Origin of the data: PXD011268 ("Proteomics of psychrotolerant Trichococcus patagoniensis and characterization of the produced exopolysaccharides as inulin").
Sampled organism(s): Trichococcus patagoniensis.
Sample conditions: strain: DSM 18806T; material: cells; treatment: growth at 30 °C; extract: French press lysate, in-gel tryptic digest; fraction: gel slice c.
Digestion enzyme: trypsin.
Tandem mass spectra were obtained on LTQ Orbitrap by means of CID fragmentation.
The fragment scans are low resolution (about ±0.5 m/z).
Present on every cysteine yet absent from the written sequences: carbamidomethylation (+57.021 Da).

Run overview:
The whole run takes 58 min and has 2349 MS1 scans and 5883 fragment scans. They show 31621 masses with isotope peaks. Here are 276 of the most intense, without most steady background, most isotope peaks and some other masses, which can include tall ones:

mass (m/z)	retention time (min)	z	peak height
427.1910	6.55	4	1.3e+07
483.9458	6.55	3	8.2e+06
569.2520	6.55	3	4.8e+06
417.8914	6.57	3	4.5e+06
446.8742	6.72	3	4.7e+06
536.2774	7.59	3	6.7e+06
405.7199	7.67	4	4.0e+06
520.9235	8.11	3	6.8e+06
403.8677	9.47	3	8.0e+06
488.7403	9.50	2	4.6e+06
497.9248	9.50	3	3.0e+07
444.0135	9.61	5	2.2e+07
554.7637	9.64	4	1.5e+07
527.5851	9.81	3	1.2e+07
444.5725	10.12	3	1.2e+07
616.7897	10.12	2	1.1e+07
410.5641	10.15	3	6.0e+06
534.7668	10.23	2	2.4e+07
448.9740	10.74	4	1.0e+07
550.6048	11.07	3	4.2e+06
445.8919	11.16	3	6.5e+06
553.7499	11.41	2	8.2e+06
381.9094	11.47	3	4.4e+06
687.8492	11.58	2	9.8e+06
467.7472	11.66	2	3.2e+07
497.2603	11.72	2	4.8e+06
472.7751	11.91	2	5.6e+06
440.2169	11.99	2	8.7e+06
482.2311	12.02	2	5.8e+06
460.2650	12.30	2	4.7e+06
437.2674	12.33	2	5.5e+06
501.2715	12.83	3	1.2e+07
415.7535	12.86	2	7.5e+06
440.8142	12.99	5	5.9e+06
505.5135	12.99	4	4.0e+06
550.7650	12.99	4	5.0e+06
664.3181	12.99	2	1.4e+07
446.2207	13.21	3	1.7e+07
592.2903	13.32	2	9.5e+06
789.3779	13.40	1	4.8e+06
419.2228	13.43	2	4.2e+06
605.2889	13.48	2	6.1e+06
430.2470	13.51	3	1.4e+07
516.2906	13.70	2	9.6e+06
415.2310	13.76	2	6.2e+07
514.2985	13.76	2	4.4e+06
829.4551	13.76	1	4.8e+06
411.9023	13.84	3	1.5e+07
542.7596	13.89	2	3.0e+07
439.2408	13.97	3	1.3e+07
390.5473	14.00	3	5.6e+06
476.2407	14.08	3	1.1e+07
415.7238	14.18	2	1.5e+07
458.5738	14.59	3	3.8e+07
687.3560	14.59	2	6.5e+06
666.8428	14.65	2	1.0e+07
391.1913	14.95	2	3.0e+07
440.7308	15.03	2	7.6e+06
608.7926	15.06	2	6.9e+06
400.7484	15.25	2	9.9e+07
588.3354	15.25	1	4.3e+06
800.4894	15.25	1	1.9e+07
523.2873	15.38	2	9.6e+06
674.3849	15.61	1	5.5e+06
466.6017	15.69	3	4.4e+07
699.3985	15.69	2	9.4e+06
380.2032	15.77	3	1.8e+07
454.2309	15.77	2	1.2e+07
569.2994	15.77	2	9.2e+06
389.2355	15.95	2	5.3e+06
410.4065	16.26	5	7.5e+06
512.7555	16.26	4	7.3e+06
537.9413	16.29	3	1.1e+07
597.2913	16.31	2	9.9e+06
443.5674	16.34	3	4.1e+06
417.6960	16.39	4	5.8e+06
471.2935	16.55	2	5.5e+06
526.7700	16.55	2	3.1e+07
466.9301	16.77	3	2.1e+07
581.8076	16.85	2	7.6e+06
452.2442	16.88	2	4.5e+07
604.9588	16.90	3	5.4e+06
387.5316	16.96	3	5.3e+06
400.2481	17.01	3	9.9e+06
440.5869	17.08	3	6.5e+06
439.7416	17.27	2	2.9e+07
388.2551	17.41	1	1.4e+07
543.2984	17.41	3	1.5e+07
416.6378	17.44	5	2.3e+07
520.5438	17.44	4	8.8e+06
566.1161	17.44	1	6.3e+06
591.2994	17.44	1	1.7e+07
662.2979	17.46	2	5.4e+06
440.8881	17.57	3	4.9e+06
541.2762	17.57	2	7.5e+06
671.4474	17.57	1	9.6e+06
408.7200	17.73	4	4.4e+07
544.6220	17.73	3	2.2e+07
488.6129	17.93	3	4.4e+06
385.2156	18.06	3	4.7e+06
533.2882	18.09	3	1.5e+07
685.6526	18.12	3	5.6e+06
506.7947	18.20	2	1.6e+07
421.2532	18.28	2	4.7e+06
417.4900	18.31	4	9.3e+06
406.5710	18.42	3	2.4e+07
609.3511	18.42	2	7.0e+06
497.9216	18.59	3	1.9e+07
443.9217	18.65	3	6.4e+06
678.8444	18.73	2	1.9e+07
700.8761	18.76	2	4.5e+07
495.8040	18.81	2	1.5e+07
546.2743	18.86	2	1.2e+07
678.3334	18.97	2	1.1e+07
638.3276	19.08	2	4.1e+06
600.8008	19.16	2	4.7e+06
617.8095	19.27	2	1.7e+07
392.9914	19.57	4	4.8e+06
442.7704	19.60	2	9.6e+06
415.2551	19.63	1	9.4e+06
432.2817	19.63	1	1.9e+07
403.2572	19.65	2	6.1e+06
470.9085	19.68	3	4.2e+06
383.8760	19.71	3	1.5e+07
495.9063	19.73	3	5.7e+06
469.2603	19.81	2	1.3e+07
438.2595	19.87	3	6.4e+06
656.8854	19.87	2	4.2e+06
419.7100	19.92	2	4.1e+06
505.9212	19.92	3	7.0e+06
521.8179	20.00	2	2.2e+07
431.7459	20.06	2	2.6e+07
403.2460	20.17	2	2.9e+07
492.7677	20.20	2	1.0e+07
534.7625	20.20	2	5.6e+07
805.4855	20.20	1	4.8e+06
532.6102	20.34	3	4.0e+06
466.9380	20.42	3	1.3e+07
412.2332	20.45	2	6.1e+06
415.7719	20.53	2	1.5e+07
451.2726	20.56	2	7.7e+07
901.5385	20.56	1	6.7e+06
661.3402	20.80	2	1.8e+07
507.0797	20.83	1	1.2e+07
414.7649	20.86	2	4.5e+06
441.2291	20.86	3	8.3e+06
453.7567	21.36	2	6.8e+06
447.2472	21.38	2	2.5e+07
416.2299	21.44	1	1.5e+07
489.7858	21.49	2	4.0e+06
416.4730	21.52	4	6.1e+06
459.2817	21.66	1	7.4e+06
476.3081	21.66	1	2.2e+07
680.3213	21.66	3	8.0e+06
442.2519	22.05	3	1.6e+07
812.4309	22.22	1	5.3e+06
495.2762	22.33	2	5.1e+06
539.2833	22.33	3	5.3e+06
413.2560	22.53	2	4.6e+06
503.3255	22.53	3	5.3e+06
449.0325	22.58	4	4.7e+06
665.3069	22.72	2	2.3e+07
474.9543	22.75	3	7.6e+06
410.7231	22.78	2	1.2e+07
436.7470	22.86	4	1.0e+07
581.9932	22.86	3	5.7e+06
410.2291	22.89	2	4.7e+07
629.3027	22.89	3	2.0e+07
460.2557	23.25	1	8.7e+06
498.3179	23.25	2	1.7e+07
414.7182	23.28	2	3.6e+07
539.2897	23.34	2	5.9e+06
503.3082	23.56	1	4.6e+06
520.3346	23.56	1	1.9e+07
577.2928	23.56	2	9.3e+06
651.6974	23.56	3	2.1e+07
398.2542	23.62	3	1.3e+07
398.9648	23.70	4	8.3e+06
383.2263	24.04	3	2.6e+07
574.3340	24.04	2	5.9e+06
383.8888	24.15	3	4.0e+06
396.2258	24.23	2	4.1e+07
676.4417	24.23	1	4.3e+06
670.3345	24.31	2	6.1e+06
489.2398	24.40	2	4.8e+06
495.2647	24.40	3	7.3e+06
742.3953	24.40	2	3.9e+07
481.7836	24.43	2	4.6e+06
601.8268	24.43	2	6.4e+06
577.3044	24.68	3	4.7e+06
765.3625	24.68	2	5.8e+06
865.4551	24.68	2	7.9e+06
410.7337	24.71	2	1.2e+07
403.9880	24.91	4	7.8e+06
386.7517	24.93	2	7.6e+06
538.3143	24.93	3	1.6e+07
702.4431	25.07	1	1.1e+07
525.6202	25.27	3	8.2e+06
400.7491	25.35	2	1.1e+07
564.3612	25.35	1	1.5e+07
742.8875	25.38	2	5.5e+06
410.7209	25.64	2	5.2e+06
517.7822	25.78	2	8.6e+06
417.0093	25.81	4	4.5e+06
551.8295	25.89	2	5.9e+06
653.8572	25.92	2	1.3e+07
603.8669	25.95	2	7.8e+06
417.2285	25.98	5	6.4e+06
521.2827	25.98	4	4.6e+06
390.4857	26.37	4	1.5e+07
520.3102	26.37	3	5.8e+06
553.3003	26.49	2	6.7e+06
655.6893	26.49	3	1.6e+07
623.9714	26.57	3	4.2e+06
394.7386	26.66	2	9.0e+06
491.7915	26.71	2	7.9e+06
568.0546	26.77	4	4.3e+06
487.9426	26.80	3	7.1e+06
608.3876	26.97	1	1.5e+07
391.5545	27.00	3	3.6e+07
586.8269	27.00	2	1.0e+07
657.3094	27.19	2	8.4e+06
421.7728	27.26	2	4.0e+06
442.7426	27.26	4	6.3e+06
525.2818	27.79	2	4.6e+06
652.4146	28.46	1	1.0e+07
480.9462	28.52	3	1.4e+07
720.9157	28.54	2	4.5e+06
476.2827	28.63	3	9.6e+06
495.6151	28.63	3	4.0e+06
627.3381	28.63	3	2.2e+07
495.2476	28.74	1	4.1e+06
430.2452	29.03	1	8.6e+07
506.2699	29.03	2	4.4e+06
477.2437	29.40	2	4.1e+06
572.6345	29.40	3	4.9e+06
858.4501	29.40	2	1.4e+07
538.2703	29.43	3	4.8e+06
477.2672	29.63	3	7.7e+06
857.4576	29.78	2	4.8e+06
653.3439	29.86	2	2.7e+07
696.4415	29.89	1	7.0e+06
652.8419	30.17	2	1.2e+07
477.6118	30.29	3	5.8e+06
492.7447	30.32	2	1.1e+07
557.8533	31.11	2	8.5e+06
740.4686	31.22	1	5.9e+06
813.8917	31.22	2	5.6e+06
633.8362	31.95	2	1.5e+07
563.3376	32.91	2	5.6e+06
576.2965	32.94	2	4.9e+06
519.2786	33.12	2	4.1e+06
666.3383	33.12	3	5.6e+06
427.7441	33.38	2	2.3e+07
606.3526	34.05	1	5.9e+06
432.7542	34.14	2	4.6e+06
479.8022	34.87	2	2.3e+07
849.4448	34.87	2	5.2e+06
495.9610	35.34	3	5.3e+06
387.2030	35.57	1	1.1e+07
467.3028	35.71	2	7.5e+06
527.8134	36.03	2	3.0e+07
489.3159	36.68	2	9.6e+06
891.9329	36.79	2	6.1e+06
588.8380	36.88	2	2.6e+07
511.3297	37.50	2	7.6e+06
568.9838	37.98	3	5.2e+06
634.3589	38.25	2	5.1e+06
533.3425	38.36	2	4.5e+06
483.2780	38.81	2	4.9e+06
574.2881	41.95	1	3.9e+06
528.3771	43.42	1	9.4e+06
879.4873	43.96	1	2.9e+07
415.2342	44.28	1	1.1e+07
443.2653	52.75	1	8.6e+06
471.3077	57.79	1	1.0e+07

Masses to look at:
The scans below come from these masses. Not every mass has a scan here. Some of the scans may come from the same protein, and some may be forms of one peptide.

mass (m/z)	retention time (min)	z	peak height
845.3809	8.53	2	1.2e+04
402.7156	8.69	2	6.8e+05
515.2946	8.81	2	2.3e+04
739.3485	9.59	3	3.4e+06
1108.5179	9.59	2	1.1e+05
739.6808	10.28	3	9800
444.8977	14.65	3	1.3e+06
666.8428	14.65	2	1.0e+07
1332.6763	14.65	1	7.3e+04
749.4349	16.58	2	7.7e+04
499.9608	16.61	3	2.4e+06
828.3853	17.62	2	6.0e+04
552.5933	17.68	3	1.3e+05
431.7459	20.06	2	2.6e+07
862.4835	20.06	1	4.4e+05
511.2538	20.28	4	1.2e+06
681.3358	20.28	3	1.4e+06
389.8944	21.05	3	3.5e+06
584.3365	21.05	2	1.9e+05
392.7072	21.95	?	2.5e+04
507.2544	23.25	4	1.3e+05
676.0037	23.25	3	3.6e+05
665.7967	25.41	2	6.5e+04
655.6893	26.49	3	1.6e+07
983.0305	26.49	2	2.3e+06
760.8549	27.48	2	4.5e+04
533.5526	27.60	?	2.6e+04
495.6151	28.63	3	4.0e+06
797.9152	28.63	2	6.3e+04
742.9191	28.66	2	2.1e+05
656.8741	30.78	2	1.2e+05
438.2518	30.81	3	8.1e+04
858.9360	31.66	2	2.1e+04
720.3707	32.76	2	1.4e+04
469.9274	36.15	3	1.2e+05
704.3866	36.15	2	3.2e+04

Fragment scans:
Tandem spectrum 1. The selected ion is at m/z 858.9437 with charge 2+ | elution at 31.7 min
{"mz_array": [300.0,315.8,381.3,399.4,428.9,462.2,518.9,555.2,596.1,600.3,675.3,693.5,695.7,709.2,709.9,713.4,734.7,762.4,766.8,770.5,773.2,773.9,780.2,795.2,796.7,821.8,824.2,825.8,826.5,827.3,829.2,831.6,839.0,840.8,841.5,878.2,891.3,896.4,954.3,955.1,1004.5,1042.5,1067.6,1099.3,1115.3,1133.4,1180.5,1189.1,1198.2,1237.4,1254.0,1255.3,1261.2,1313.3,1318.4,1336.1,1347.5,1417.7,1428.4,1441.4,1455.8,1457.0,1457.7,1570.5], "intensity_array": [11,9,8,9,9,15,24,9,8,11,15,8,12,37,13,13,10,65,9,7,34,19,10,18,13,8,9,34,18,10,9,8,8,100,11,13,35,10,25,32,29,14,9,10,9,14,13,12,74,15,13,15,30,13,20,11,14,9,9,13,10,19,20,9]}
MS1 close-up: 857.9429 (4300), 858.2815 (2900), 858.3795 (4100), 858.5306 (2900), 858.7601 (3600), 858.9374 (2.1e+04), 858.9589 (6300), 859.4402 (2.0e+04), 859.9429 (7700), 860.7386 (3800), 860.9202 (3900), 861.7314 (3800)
Annotation: 462.2 -> y4 | 518.9 -> y5 | 675.3 -> y7 | 762.4 -> y8 | 891.3 -> y9 | 1004.5 -> y10 | 1133.4 -> y11 | 1261.2 -> y12 | 1318.4 -> y13 | 1417.7 -> y14 | 709.2 -> y14^2 | 773.9 -> y15^2 | 300.0 -> b3 | 713.4 -> b7 | 955.1 -> b9 | 1042.5 -> b10 | 1099.3 -> b11 | 1198.2 -> b12 | 1255.3 -> b13 | 1457.7 -> b15 | 1570.5 -> b16 | 1115.3 -> y11-H2O | 1180.5 -> b12-H2O | 1237.4 -> b13-H2O
Ranking:
1) GIEVGQQ(deam)IESGVGSDIK (0.90)
2) GIEVGQ(deam)QIESGVGSDIK (0.10)

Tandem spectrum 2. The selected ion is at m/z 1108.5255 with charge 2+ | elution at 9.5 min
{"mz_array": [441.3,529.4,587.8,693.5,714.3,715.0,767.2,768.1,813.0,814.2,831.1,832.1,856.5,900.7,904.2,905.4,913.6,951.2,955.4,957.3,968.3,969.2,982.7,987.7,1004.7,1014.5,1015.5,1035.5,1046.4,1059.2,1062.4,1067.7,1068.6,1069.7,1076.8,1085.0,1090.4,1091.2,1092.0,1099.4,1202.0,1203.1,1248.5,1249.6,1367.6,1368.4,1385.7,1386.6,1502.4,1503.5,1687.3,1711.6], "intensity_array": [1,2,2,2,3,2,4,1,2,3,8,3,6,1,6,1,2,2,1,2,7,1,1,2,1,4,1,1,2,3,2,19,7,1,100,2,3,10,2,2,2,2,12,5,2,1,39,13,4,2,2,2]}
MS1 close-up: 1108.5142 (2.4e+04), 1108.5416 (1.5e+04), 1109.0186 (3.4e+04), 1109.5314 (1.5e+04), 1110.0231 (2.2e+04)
Annotation: 714.3 -> y7 | 957.3 -> y10 | 1014.5 -> y11 | 1248.5 -> y13 | 1385.7 -> y14 | 856.5 -> y17^2 | 913.6 -> y18^2 | 831.1 -> b8 | 968.3 -> b9 | 1502.4 -> b15 | 1367.6 -> y14-H2O | 813.0 -> b8-H2O | 814.2 -> b8-NH3 | 1099.4 -> p-H2O^2 | 832.1 -> b8+i | 969.2 -> b9+i | 1015.5 -> y11+i | 1249.6 -> y13+i | 1368.4 -> y14-H2O+i | 1386.6 -> y14+i | 1503.5 -> b15+i
Ranking:
1) GSVM(ox)NPNDHPHGGGEGKSPIGR (0.90)

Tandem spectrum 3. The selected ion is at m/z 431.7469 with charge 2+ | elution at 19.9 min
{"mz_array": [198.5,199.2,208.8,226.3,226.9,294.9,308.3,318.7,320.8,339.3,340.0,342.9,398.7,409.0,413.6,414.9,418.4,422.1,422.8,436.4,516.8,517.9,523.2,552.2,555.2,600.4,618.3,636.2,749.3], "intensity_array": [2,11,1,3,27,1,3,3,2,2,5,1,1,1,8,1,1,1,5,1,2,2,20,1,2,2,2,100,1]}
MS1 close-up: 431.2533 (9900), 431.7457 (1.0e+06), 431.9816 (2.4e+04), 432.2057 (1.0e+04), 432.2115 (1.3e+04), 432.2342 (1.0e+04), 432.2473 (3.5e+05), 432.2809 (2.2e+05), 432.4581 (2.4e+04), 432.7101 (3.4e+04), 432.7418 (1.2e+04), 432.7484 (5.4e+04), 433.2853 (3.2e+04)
Annotation: 523.2 -> y4 | 636.2 -> y5 | 318.7 -> y5^2 | 226.9 -> b2 | 340.0 -> b3 | 199.2 -> a2 | 422.8 -> p-H2O^2
Ranking:
1) LILSTCR (0.99)

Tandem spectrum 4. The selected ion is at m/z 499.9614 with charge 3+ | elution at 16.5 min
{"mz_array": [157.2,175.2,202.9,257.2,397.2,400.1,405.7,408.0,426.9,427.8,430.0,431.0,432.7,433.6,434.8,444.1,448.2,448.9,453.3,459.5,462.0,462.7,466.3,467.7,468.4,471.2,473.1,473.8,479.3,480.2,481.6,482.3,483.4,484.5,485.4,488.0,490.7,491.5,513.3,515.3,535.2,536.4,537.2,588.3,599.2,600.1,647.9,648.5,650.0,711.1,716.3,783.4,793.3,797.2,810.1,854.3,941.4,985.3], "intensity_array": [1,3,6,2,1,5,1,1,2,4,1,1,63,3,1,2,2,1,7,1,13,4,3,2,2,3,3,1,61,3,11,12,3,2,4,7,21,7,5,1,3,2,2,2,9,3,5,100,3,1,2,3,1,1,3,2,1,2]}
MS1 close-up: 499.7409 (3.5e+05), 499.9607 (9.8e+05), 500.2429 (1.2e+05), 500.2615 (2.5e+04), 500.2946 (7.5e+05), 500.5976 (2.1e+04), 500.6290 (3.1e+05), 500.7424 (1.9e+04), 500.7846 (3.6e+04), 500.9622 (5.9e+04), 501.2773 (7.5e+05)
Annotation: 513.3 -> y4 | 257.2 -> y4^2 | 427.8 -> y7^2 | 471.2 -> y8^2 | 535.2 -> y9^2 | 648.5 -> y11^2 | 432.7 -> y11^3
Ranking:
1) TTPEKSLVEPIKR (0.99)

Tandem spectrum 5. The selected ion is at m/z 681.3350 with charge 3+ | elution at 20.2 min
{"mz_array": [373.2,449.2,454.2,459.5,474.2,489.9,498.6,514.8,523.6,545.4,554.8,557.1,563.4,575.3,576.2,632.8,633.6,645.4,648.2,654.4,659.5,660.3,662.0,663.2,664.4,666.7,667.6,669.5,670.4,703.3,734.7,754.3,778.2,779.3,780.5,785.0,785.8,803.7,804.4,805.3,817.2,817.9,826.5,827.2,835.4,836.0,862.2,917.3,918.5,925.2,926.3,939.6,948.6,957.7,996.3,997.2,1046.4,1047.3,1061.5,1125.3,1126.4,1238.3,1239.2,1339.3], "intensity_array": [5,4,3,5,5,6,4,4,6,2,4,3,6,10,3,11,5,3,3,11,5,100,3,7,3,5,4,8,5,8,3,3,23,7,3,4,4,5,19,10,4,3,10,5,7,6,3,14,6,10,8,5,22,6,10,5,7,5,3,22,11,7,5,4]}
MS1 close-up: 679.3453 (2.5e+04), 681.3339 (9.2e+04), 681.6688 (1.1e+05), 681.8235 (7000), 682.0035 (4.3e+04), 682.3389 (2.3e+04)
Annotation: 474.2 -> y4 | 575.3 -> y5 | 703.3 -> y6 | 804.4 -> y7 | 917.3 -> y8 | 1046.4 -> y9 | 663.2 -> b6 | 778.2 -> b7 | 925.2 -> b8 | 996.3 -> b9 | 498.6 -> b9^2 | 1125.3 -> b10 | 785.0 -> b14^2 | 835.4 -> b15^2 | 948.6 -> b17^2 | 826.5 -> b15-H2O^2 | 632.8 -> y11^2 or b17^3 | 664.4 -> b6+i | 779.3 -> b7+i | 805.3 -> y7+i | 918.5 -> y8+i | 997.2 -> b9+i | 1047.3 -> y9+i | 1126.4 -> b10+i
Ranking:
1) RNM(ox)TGSDFAEITKTTPEK (0.99)

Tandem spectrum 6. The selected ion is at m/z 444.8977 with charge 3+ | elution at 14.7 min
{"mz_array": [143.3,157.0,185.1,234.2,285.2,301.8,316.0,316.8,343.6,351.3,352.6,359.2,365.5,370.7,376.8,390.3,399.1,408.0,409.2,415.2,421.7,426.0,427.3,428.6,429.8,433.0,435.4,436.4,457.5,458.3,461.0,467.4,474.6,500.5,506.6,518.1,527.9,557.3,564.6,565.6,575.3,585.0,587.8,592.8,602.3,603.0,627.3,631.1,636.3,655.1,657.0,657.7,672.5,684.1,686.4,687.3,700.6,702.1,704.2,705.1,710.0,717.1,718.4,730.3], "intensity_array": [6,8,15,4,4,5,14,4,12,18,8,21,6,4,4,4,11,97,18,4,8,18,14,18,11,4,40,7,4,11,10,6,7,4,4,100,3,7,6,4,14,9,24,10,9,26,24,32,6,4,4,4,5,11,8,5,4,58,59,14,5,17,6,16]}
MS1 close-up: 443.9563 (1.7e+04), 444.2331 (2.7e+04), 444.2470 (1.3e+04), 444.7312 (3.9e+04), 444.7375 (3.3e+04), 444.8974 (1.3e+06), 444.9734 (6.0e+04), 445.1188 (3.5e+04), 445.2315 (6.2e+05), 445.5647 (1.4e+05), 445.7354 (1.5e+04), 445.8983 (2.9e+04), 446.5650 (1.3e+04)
Annotation: 461.0 -> y4 | 518.1 -> y5 | 631.1 -> y6 | 730.3 -> y7 | 365.5 -> y7^2 | 587.8 -> y12^2 | 603.0 -> b7 | 702.1 -> b8 | 408.0 -> b9^2 | 399.1 -> b9-H2O^2 | 316.0 -> y3-NH3 or y6^2
Ranking:
1) SAGTSAQVLGQEGK (0.99)

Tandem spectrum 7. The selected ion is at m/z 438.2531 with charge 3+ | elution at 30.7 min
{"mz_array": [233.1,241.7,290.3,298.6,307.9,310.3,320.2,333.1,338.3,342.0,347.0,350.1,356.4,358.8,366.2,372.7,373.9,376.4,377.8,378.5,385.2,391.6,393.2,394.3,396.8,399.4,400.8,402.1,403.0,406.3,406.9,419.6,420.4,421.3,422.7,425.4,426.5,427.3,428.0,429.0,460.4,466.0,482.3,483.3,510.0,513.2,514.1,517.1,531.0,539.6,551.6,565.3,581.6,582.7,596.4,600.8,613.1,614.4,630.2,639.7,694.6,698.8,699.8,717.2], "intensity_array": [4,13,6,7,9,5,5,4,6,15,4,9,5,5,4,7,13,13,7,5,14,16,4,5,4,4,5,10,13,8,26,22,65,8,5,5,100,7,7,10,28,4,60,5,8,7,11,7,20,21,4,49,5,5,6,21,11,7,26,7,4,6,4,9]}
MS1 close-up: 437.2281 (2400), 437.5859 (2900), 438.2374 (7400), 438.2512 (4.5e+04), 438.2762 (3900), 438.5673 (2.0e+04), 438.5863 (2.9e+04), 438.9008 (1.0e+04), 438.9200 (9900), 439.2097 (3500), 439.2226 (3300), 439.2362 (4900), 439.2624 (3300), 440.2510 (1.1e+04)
Annotation: 385.2 -> y3 | 482.3 -> y4 | 241.7 -> y4^2 | 596.4 -> y5 | 342.0 -> y6^2 | 391.6 -> y7^2 | 347.0 -> b3 | 531.0 -> b5 | 630.2 -> b6 | 717.2 -> b7 | 514.1 -> b5-NH3 | 350.1 -> b7-H2O^2 | 483.3 -> y4+i
Ranking:
1) QFAAIVSNPPIR (0.99)

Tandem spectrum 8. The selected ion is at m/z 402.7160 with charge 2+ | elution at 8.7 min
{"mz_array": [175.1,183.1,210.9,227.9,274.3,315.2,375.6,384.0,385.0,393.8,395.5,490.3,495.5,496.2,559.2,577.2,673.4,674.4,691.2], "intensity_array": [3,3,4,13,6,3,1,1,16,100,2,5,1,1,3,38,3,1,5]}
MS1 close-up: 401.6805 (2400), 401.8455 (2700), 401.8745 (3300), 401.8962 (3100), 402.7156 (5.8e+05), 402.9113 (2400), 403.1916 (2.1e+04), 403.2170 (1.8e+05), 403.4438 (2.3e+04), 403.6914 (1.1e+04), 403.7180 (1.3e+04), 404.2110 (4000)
Annotation: 175.1 -> y1 | 274.3 -> y2 | 490.3 -> y4 | 577.2 -> y5 | 691.2 -> y6 | 227.9 -> b2 | 315.2 -> b3 | 559.2 -> y5-H2O | 673.4 -> y6-H2O | 210.9 -> b2-NH3 | 385.0 -> b4-NH3 or y3-H2O | 393.8 -> p-H2O^2
Ranking:
1) LNSSEVR (0.99)

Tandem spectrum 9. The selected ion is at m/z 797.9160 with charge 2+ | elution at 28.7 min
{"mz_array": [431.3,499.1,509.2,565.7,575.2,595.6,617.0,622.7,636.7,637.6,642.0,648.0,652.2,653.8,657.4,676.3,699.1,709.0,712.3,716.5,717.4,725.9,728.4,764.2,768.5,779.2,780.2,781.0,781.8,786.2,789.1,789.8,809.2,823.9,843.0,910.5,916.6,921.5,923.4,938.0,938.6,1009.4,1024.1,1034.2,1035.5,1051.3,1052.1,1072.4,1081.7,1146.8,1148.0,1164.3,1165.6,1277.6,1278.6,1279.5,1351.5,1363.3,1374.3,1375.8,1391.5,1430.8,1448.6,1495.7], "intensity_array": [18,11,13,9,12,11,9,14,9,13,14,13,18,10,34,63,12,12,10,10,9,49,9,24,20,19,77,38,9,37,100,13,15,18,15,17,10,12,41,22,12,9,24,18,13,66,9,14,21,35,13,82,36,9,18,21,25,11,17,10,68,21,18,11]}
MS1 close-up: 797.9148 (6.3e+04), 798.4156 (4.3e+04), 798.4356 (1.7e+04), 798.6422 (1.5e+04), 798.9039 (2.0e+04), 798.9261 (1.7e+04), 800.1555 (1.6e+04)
Annotation: 431.3 -> y4 | 657.4 -> y6 | 786.2 -> y7 | 923.4 -> y8 | 1351.5 -> y12 | 676.3 -> y12^2 | 725.9 -> y13^2 | 809.2 -> b8 | 1164.3 -> b11 | 1278.6 -> b12 | 1391.5 -> b13 | 1448.6 -> b14 | 1051.3 -> y9 or b10 | 789.1 -> p-H2O^2
Ranking:
1) GSVGNEQHELINIGK (0.99)

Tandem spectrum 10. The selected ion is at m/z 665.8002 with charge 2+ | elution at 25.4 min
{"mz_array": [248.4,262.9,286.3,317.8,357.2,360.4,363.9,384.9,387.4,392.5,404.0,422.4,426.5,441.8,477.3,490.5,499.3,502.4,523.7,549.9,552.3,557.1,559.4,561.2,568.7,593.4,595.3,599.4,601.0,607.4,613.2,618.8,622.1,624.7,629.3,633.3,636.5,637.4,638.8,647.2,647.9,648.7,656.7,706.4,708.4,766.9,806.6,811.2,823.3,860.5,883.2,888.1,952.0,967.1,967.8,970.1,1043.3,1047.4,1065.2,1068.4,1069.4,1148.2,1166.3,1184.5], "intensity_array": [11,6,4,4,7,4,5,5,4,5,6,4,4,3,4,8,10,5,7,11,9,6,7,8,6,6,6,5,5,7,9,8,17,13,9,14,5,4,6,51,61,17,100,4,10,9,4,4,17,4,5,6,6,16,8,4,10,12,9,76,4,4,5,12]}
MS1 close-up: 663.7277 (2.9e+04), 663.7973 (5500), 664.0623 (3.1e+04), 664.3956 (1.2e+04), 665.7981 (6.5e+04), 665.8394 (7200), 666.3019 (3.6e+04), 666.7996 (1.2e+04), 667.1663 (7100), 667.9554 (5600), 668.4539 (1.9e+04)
Annotation: 248.4 -> y2 | 490.5 -> y4 | 561.2 -> y5 | 708.4 -> y6 | 1068.4 -> y10 | 1184.5 -> b11 | 823.3 -> y7 or b8-H2O | 656.7 -> p-H2O^2 | 1069.4 -> y10+i
Ranking:
1) N(deam)M(ox)TGSDFAEITK (0.99)

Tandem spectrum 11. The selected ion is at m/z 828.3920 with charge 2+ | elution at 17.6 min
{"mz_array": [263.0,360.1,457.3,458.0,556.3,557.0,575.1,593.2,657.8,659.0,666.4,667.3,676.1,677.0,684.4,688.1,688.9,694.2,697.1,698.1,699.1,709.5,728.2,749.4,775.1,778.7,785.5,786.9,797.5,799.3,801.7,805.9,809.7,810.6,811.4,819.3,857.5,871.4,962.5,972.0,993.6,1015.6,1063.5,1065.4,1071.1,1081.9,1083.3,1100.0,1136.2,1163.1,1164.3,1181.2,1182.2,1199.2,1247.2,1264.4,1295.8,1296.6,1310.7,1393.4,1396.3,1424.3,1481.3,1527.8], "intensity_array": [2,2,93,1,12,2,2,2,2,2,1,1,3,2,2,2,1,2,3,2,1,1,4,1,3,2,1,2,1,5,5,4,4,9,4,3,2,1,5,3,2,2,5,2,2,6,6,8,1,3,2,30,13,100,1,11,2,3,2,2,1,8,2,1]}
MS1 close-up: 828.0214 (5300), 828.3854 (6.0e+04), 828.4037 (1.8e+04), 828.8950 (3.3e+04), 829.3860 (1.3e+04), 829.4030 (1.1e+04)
Annotation: 457.3 -> y4 | 556.3 -> y5 | 799.3 -> y7 | 962.5 -> y8 | 1063.5 -> y9 | 1264.4 -> y11 | 1393.4 -> y12 | 697.1 -> y12^2 | 263.0 -> b2 | 593.2 -> b5 | 694.2 -> b6 | 1199.2 -> b10 | 1296.6 -> b11 | 1424.3 -> b12 | 1481.3 -> b13 | 676.1 -> b6-H2O | 1083.3 -> b9-NH3 | 1181.2 -> b10-H2O | 819.3 -> p-H2O^2 | 1182.2 -> b10-H2O+i
Ranking:
1) VYESNTYDQVPQGR (0.99)

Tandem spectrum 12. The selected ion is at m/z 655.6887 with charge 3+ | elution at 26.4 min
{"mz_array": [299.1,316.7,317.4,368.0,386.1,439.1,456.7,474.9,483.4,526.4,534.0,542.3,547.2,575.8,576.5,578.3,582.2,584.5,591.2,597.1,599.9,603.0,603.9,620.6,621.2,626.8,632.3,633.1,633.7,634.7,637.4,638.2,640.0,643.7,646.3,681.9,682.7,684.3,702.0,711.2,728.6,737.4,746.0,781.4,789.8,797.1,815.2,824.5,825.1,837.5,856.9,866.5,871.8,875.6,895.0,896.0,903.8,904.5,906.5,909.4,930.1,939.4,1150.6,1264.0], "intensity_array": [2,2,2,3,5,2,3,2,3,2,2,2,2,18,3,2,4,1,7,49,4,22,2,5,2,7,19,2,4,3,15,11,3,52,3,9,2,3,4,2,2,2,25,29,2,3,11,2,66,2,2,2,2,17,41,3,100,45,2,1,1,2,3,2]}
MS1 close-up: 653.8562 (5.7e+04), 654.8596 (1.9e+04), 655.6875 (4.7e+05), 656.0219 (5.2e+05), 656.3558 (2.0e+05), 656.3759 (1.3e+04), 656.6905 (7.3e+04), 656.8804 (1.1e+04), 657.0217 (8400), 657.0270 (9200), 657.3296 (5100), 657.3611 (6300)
Relative to scan 6, this peptide measures about 632.37 Da heavier. The peaks in common include that scan's b7 and b8. Moved by the same mass, divided by the ion's charge: that scan's y5 to 1150.6 (y10 here), y7^2 to 681.9 (y12^2 here), y12^2 to 903.8 (y17^2 here).
Annotation: 1150.6 -> y10 | 575.8 -> y10^2 | 632.3 -> y11^2 | 681.9 -> y12^2 | 746.0 -> y13^2 | 781.4 -> y14^2 | 825.1 -> y15^2 | 875.6 -> y16^2 | 903.8 -> y17^2 | 939.4 -> y18^2 | 474.9 -> b6 | 603.0 -> b7 | 702.0 -> b8 | 815.2 -> b9 | 789.8 -> b16^2 | 797.1 -> b9-H2O | 603.9 -> b7+i
Ranking:
1) SAGTSAQVLGQEGKYTLVR (0.99)

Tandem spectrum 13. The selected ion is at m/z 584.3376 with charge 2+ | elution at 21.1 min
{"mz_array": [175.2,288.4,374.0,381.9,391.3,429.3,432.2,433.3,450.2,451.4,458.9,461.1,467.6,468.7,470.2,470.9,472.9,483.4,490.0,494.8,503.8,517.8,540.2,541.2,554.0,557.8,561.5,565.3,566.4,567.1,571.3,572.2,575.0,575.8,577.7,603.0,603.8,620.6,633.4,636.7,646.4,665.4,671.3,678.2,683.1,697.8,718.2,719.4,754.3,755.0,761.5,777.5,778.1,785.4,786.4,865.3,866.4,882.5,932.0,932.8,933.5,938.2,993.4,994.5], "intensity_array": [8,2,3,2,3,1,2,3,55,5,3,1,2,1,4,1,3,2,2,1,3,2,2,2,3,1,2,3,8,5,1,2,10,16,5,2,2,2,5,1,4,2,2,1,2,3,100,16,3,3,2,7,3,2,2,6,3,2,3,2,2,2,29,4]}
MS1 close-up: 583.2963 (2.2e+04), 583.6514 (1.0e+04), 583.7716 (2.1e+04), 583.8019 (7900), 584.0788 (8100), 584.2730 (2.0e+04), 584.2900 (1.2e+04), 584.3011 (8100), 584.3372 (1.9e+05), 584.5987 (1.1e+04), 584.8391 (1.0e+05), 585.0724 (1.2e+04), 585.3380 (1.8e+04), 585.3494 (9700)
Annotation: 175.2 -> y1 | 450.2 -> y3 | 565.3 -> y4 | 777.5 -> y6 | 391.3 -> b3 | 718.2 -> b6 | 865.3 -> b7 | 993.4 -> b8 | 575.0 -> p-H2O^2 | 451.4 -> y3+i | 719.4 -> b6+i | 866.4 -> b7+i | 994.5 -> b8+i
Ranking:
1) AYRVIDFKR (0.99)

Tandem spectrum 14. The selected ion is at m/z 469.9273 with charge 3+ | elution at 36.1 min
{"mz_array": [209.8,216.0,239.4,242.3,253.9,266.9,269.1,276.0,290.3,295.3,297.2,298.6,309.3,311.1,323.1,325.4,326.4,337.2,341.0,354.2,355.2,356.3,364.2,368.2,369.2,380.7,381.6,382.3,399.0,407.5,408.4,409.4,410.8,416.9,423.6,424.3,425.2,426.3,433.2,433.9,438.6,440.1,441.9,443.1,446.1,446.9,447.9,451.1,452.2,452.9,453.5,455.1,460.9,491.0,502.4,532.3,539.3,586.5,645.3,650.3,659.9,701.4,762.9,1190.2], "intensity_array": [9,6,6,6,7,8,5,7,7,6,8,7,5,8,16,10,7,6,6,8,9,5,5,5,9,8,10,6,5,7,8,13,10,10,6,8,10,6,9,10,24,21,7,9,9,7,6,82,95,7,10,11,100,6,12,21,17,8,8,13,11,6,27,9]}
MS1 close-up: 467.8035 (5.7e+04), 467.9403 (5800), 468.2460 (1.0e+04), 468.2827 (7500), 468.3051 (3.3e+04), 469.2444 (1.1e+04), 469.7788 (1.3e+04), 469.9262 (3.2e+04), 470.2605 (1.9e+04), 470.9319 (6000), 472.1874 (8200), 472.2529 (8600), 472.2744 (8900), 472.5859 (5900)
Annotation: 532.3 -> y5 | 266.9 -> y5^2 | 645.3 -> y6 | 323.1 -> y6^2 | 650.3 -> b5 | 382.3 -> b6^2 | 438.6 -> b7^2 | 659.9 -> b11^2 | 446.1 -> b4-H2O
Ranking:
1) DKGYWIIQSVKA (0.99)

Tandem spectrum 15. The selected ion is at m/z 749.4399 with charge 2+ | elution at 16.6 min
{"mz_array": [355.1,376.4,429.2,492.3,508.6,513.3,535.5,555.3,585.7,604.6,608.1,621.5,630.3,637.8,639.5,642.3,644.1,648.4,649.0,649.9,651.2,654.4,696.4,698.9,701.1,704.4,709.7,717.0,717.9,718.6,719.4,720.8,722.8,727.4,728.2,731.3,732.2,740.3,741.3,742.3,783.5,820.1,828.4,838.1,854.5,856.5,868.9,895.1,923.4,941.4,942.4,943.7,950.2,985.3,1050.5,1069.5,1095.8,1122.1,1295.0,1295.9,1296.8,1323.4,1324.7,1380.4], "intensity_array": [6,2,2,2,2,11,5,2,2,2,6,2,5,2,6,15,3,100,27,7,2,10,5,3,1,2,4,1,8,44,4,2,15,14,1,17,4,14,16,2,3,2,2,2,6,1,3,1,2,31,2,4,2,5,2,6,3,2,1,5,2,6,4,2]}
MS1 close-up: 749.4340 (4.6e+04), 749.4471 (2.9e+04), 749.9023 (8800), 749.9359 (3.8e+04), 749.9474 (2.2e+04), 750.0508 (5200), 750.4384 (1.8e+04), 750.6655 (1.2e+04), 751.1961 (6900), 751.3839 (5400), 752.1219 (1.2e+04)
Same neutral mass as scan 4, in a different charge state and at about the same time. Shared peaks include that scan's y4, y9^2 and y11^2.
Annotation: 513.3 -> y4 | 642.3 -> y5 | 741.3 -> y6 | 854.5 -> y7 | 941.4 -> y8 | 1069.5 -> y9 | 535.5 -> y9^2 | 648.4 -> y11^2 | 698.9 -> y12^2 | 429.2 -> b4 | 644.1 -> b6 | 985.3 -> b9 | 1323.4 -> b12 | 923.4 -> y8-H2O | 742.3 -> y6+i | 942.4 -> y8+i
Ranking:
1) TTPEKSLVEPIKR (0.99)

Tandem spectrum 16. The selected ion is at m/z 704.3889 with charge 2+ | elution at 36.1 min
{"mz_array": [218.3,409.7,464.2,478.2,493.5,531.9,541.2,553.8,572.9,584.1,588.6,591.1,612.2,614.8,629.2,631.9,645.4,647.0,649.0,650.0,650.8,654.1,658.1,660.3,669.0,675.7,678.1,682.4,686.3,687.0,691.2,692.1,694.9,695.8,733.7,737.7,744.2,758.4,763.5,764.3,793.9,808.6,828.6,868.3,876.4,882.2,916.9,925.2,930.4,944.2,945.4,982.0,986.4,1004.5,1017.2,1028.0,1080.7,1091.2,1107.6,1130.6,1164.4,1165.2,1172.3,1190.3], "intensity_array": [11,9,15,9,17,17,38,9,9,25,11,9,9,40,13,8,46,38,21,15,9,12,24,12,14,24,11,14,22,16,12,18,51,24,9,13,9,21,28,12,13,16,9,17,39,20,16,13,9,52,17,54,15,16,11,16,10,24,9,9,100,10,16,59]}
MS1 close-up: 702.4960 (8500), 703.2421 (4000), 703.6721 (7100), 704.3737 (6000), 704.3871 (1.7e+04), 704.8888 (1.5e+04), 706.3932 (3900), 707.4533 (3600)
Annotation: 531.9 -> y5 | 645.4 -> y6 | 758.4 -> y7 | 944.2 -> y8 | 1107.6 -> y9 | 1164.4 -> y10 | 647.0 -> y11^2 | 876.4 -> b7 | 1091.2 -> b9 | 1190.3 -> b10 | 986.4 -> b8-H2O | 1172.3 -> b10-H2O | 694.9 -> p-H2O^2 | 945.4 -> y8+i
Ranking:
1) DKGYWIIQSVKA (0.99)

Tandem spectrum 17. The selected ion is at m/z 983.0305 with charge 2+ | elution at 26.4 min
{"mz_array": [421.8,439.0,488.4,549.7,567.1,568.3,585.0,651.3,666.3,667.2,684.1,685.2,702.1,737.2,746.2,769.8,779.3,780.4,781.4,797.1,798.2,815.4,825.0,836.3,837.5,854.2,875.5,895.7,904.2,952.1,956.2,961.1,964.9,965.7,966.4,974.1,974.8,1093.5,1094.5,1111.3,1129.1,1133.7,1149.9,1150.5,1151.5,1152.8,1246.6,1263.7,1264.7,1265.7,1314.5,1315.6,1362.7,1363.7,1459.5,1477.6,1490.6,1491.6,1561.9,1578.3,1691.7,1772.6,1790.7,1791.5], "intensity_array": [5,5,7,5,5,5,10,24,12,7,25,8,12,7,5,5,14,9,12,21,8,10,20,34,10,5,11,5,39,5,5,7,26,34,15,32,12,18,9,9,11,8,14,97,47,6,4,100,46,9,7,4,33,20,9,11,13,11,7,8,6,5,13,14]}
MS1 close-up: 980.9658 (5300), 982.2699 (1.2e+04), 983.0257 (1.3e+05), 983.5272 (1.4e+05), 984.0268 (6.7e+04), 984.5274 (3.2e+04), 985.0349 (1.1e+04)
The same neutral mass as scan 12, at another charge and at about the same time. Recurring here: that scan's b8, b9, y10, y14^2, y15^2, y16^2 and y17^2.
Annotation: 488.4 -> y4 | 651.3 -> y5 | 779.3 -> y6 | 836.3 -> y7 | 965.7 -> y8 | 1093.5 -> y9 | 1150.5 -> y10 | 1263.7 -> y11 | 1362.7 -> y12 | 1490.6 -> y13 | 1561.9 -> y14 | 781.4 -> y14^2 | 825.0 -> y15^2 | 875.5 -> y16^2 | 904.2 -> y17^2 | 702.1 -> b8 | 815.4 -> b9 | 1314.5 -> b14 | 1477.6 -> b15 | 1691.7 -> b17 | 1790.7 -> b18 | 1133.7 -> y10-NH3 | 1246.6 -> y11-NH3 | 585.0 -> b7-H2O | 684.1 -> b8-H2O | 854.2 -> b10-H2O | 1111.3 -> b12-H2O | 1459.5 -> b15-H2O | 974.1 -> p-H2O^2 | 974.8 -> p-NH3^2 | 1094.5 -> y9+i | 1151.5 -> y10+i | 1264.7 -> y11+i | 1315.6 -> b14+i | 1363.7 -> y12+i | 1491.6 -> y13+i | 1791.5 -> b18+i
Ranking:
1) SAGTSAQVLGQEGKYTLVR (0.99)

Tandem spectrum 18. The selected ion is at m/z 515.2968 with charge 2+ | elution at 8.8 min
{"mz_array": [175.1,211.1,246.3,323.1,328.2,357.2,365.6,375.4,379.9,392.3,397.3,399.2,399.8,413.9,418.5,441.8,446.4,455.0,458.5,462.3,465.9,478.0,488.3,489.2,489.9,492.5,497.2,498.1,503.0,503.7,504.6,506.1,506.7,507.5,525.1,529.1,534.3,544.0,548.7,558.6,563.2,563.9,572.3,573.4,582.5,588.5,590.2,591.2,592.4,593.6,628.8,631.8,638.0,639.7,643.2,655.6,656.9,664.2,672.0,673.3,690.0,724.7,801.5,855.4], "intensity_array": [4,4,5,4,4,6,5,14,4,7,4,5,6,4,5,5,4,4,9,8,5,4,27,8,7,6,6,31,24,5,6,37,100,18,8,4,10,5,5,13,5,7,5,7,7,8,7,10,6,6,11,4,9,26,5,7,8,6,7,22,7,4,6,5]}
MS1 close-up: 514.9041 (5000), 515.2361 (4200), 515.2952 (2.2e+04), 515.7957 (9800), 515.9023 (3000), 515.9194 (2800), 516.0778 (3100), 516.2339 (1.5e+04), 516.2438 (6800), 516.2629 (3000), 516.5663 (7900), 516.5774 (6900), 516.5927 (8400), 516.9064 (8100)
Annotation: 175.1 -> y1 | 375.4 -> y3 | 488.3 -> y4 | 673.3 -> y6 | 801.5 -> y7 | 458.5 -> y8^2 | 855.4 -> b8 | 211.1 -> b2-H2O | 506.7 -> p-H2O^2 | 489.2 -> y4+i
Ranking:
1) NNQGKITVR (0.99)

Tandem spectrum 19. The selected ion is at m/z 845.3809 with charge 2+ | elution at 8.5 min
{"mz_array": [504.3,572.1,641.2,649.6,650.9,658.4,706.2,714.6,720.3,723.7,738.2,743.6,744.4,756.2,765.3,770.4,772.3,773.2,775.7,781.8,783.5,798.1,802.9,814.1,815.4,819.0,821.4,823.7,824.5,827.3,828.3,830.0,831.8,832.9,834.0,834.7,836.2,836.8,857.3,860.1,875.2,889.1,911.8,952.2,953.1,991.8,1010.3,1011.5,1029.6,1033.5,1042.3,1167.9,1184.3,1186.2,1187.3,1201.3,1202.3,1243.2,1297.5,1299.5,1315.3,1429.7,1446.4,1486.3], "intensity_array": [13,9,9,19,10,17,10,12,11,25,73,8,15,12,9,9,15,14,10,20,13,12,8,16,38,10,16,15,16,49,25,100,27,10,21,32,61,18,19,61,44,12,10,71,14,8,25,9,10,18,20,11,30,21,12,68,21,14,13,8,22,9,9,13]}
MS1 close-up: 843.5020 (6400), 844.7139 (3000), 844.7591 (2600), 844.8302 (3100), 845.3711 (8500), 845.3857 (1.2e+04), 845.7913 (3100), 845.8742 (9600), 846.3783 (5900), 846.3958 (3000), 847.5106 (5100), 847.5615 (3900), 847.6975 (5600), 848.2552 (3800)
Annotation: 641.2 -> y7 | 738.2 -> y8 | 875.2 -> y9 | 1201.3 -> y12 | 1315.3 -> y13 | 658.4 -> y13^2 | 1446.4 -> y14 | 723.7 -> y14^2 | 952.2 -> b9 | 1243.2 -> b12 | 1486.3 -> b15 | 743.6 -> b15^2 | 772.3 -> b16^2 | 1184.3 -> y12-NH3 | 798.1 -> b8-NH3 | 836.2 -> p-H2O^2 | 953.1 -> b9+i | 1202.3 -> y12+i
Ranking:
1) GSVMNPNDHPHGGGEGK (0.99)

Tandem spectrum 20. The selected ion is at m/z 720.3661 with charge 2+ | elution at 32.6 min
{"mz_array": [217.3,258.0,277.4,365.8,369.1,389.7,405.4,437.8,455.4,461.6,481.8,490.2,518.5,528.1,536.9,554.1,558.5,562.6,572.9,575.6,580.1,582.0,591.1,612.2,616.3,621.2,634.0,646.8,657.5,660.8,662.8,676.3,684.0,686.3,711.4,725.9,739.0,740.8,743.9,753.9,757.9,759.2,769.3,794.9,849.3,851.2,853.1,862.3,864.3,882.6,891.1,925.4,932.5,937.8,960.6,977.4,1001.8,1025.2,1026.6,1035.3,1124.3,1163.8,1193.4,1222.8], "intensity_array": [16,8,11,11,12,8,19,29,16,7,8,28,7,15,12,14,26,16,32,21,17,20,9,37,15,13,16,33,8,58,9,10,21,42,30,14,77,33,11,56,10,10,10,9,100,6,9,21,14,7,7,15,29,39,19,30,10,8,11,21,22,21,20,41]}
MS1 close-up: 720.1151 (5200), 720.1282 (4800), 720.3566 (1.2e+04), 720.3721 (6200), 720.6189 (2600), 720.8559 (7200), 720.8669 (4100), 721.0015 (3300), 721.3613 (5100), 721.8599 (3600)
Annotation: 686.3 -> y6 | 849.3 -> y7 | 977.4 -> y8 | 1124.3 -> y9 | 562.6 -> y9^2 | 612.2 -> y10^2 | 591.1 -> b5 | 851.2 -> b7 | 1035.3 -> b9 | 258.0 -> y2-H2O | 660.8 -> y11-H2O^2 | 572.9 -> b5-H2O | 711.4 -> p-H2O^2
Ranking:
1) TDVFQYPAIEEK (0.90)

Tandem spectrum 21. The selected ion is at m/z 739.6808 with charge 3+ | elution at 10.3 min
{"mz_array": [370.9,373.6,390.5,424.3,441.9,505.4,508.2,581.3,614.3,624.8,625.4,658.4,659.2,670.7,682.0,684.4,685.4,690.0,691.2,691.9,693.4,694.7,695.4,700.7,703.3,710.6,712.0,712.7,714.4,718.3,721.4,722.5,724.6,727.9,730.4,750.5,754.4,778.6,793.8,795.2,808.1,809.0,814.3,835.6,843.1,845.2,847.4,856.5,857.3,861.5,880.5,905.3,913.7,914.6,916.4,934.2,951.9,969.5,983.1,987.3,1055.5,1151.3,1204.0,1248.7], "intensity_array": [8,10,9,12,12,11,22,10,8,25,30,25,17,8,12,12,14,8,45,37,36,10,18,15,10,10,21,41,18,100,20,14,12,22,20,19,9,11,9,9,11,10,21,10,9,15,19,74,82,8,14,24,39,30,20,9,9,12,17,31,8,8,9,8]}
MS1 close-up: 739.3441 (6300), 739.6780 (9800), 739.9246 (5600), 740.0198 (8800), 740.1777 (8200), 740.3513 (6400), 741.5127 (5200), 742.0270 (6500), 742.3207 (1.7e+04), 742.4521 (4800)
Relative to scan 2, this peptide measures about 0.98 Da heavier. Shared peaks include scan 2's y7, y13, y17^2 and y18^2.
Annotation: 714.4 -> y7 | 508.2 -> y11^2 | 1248.7 -> y13 | 624.8 -> y13^2 | 693.4 -> y14^2 | 808.1 -> y16^2 | 856.5 -> y17^2 | 913.7 -> y18^2 | 987.3 -> y19^2 | 691.9 -> y20^3 | 969.5 -> b9 | 845.2 -> b17^2 | 424.3 -> y4-H2O | 814.3 -> b8-H2O
Ranking:
1) GSVM(ox)N(deam)PNDHPHGGGEGKSPIGR (0.55)
2) GSVM(ox)NPN(deam)DHPHGGGEGKSPIGR (0.35)

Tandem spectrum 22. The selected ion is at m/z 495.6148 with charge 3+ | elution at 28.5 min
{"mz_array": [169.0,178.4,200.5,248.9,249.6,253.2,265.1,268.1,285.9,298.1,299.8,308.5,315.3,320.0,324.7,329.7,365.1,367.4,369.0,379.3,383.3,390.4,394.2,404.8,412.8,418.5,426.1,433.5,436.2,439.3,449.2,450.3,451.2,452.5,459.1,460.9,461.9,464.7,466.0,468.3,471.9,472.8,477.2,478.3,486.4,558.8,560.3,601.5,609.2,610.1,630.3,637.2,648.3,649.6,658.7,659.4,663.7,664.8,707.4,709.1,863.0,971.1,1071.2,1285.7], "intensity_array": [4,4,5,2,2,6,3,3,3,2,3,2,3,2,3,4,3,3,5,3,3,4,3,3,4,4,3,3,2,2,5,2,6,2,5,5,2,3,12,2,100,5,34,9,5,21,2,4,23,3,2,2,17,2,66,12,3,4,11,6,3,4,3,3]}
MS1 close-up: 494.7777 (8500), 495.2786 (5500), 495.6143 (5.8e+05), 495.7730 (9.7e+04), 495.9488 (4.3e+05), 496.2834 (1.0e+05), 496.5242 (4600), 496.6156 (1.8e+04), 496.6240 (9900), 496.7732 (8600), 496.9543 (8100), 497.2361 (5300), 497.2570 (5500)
Annotation: 648.3 -> y6 | 558.8 -> y10^2 | 609.2 -> y11^2 | 658.7 -> y12^2 | 707.4 -> y13^2 | 471.9 -> y13^3 | 169.0 -> b2 | 268.1 -> b3 | 369.0 -> b4 | 466.0 -> b5 | 709.1 -> b7
Ranking:
1) APVTPWGKPALGYK (0.99)

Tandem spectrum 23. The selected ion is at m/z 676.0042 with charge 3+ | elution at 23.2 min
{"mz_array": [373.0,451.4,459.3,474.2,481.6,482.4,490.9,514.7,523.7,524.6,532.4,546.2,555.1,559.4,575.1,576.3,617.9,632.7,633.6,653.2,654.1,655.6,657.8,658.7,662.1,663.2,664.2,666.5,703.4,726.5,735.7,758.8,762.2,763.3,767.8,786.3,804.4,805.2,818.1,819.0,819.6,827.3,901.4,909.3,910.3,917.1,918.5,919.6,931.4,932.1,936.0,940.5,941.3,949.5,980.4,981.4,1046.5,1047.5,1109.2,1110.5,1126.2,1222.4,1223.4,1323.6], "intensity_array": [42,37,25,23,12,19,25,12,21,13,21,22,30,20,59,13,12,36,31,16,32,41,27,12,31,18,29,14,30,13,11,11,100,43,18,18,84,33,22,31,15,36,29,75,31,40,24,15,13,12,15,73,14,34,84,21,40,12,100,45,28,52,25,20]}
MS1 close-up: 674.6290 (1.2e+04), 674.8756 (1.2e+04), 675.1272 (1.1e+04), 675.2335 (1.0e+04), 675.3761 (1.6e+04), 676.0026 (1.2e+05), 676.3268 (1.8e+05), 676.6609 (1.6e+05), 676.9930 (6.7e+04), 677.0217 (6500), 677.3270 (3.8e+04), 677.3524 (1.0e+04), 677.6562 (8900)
Relative to scan 5, this peptide measures about 15.99 Da lighter. The peaks in common include scan 5's y4, y5, y6, y7, y8 and y9. Shifted by that mass, divided by the ion's charge: scan 5's b8 to 909.3, b9 to 980.4, b9^2 to 490.9, b10 to 1109.2, b15^2 to 827.3.
Annotation: 373.0 -> y3 | 474.2 -> y4 | 575.1 -> y5 | 703.4 -> y6 | 804.4 -> y7 | 917.1 -> y8 | 459.3 -> y8^2 | 1046.5 -> y9 | 523.7 -> y9^2 | 559.4 -> y10^2 | 632.7 -> y11^2 | 909.3 -> b8 | 980.4 -> b9 | 490.9 -> b9^2 | 1109.2 -> b10 | 555.1 -> b10^2 | 1222.4 -> b11 | 1323.6 -> b12 | 662.1 -> b12^2 | 726.5 -> b13^2 | 827.3 -> b15^2 | 940.5 -> b17^2 | 786.3 -> y7-H2O | 481.6 -> b9-H2O^2 | 653.2 -> b12-H2O^2 | 767.8 -> b14-H2O^2 | 931.4 -> b17-H2O^2 | 762.2 -> b7 or y14^2 | 576.3 -> y5+i | 805.2 -> y7+i | 910.3 -> b8+i | 981.4 -> b9+i | 1047.5 -> y9+i | 1223.4 -> b11+i
Ranking:
1) RNMTGSDFAEITKTTPEK (0.99)

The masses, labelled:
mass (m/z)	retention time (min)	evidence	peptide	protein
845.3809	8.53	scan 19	GSVMNPNDHPHGGGEGK	rplB
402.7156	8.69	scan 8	LNSSEVR	rplB
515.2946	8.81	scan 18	NNQGKITVR	rplB
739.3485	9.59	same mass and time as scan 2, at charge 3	GSVM(ox)NPNDHPHGGGEGKSPIGR	rplB
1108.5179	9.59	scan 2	GSVM(ox)NPNDHPHGGGEGKSPIGR	rplB
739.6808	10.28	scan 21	GSVM(ox)N(deam)PNDHPHGGGEGKSPIGR (site uncertain)	rplB
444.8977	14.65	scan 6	SAGTSAQVLGQEGK	rplB
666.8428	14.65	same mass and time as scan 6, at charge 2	SAGTSAQVLGQEGK	rplB
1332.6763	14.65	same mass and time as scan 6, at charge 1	SAGTSAQVLGQEGK	rplB
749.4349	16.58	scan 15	TTPEKSLVEPIKR	rplB
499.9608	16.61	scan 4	TTPEKSLVEPIKR	rplB
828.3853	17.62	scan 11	VYESNTYDQVPQGR	16S rRNA m(2)G 1207 methyltransferase (A0A2T5IJC3)
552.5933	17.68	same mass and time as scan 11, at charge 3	VYESNTYDQVPQGR	16S rRNA m(2)G 1207 methyltransferase (A0A2T5IJC3)
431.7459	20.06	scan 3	LILSTCR	rplB
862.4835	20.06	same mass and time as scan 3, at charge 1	LILSTCR	rplB
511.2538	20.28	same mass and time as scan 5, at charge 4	RNM(ox)TGSDFAEITKTTPEK	rplB
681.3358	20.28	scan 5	RNM(ox)TGSDFAEITKTTPEK	rplB
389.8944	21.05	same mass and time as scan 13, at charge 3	AYRVIDFKR	rplB
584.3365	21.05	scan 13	AYRVIDFKR	rplB
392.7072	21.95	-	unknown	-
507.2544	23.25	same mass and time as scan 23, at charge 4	RNMTGSDFAEITKTTPEK	rplB
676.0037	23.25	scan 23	RNMTGSDFAEITKTTPEK	rplB
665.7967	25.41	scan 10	N(deam)M(ox)TGSDFAEITK	rplB
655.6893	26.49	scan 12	SAGTSAQVLGQEGKYTLVR	rplB
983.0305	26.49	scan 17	SAGTSAQVLGQEGKYTLVR	rplB
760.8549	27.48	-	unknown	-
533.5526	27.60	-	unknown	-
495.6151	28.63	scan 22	APVTPWGKPALGYK	rplB
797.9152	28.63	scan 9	GSVGNEQHELINIGK	rplB
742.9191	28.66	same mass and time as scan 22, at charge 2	APVTPWGKPALGYK	rplB
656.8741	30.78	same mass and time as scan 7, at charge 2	QFAAIVSNPPIR	16S rRNA m(2)G 1207 methyltransferase (A0A2T5IJC3)
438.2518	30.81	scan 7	QFAAIVSNPPIR	16S rRNA m(2)G 1207 methyltransferase (A0A2T5IJC3)
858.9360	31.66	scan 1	GIEVGQQ(deam)IESGVGSDIK (site uncertain)	rplB
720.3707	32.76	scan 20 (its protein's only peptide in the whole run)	TDVFQYPAIEEK	Glycerophosphoryl diester phosphodiesterase (A0A2T5IKH3) (rests on one peptide)
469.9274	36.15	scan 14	DKGYWIIQSVKA	16S rRNA m(2)G 1207 methyltransferase (A0A2T5IJC3)
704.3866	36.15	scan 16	DKGYWIIQSVKA	16S rRNA m(2)G 1207 methyltransferase (A0A2T5IJC3)

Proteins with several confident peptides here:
- Scans 1, 2, 3, 4, 5, 6, 8, 9, 10, 12, 13, 15, 17, 18, 19, 21, 22 and 23: 14 peptides of Large ribosomal subunit protein uL2 (rplB, A0A2T5IPC1). These scans cover residues 14-39, 44-52, 61-69, 109-125, 157-189, 193-207, 222-243 and 245-258 of its 276 residues.
- Scans 7, 11, 14 and 16: 3 peptides of 16S rRNA m(2)G 1207 methyltransferase (C8U37_1114, A0A2T5IJC3). These scans cover residues 113-138 and 191-202 of its 202 residues.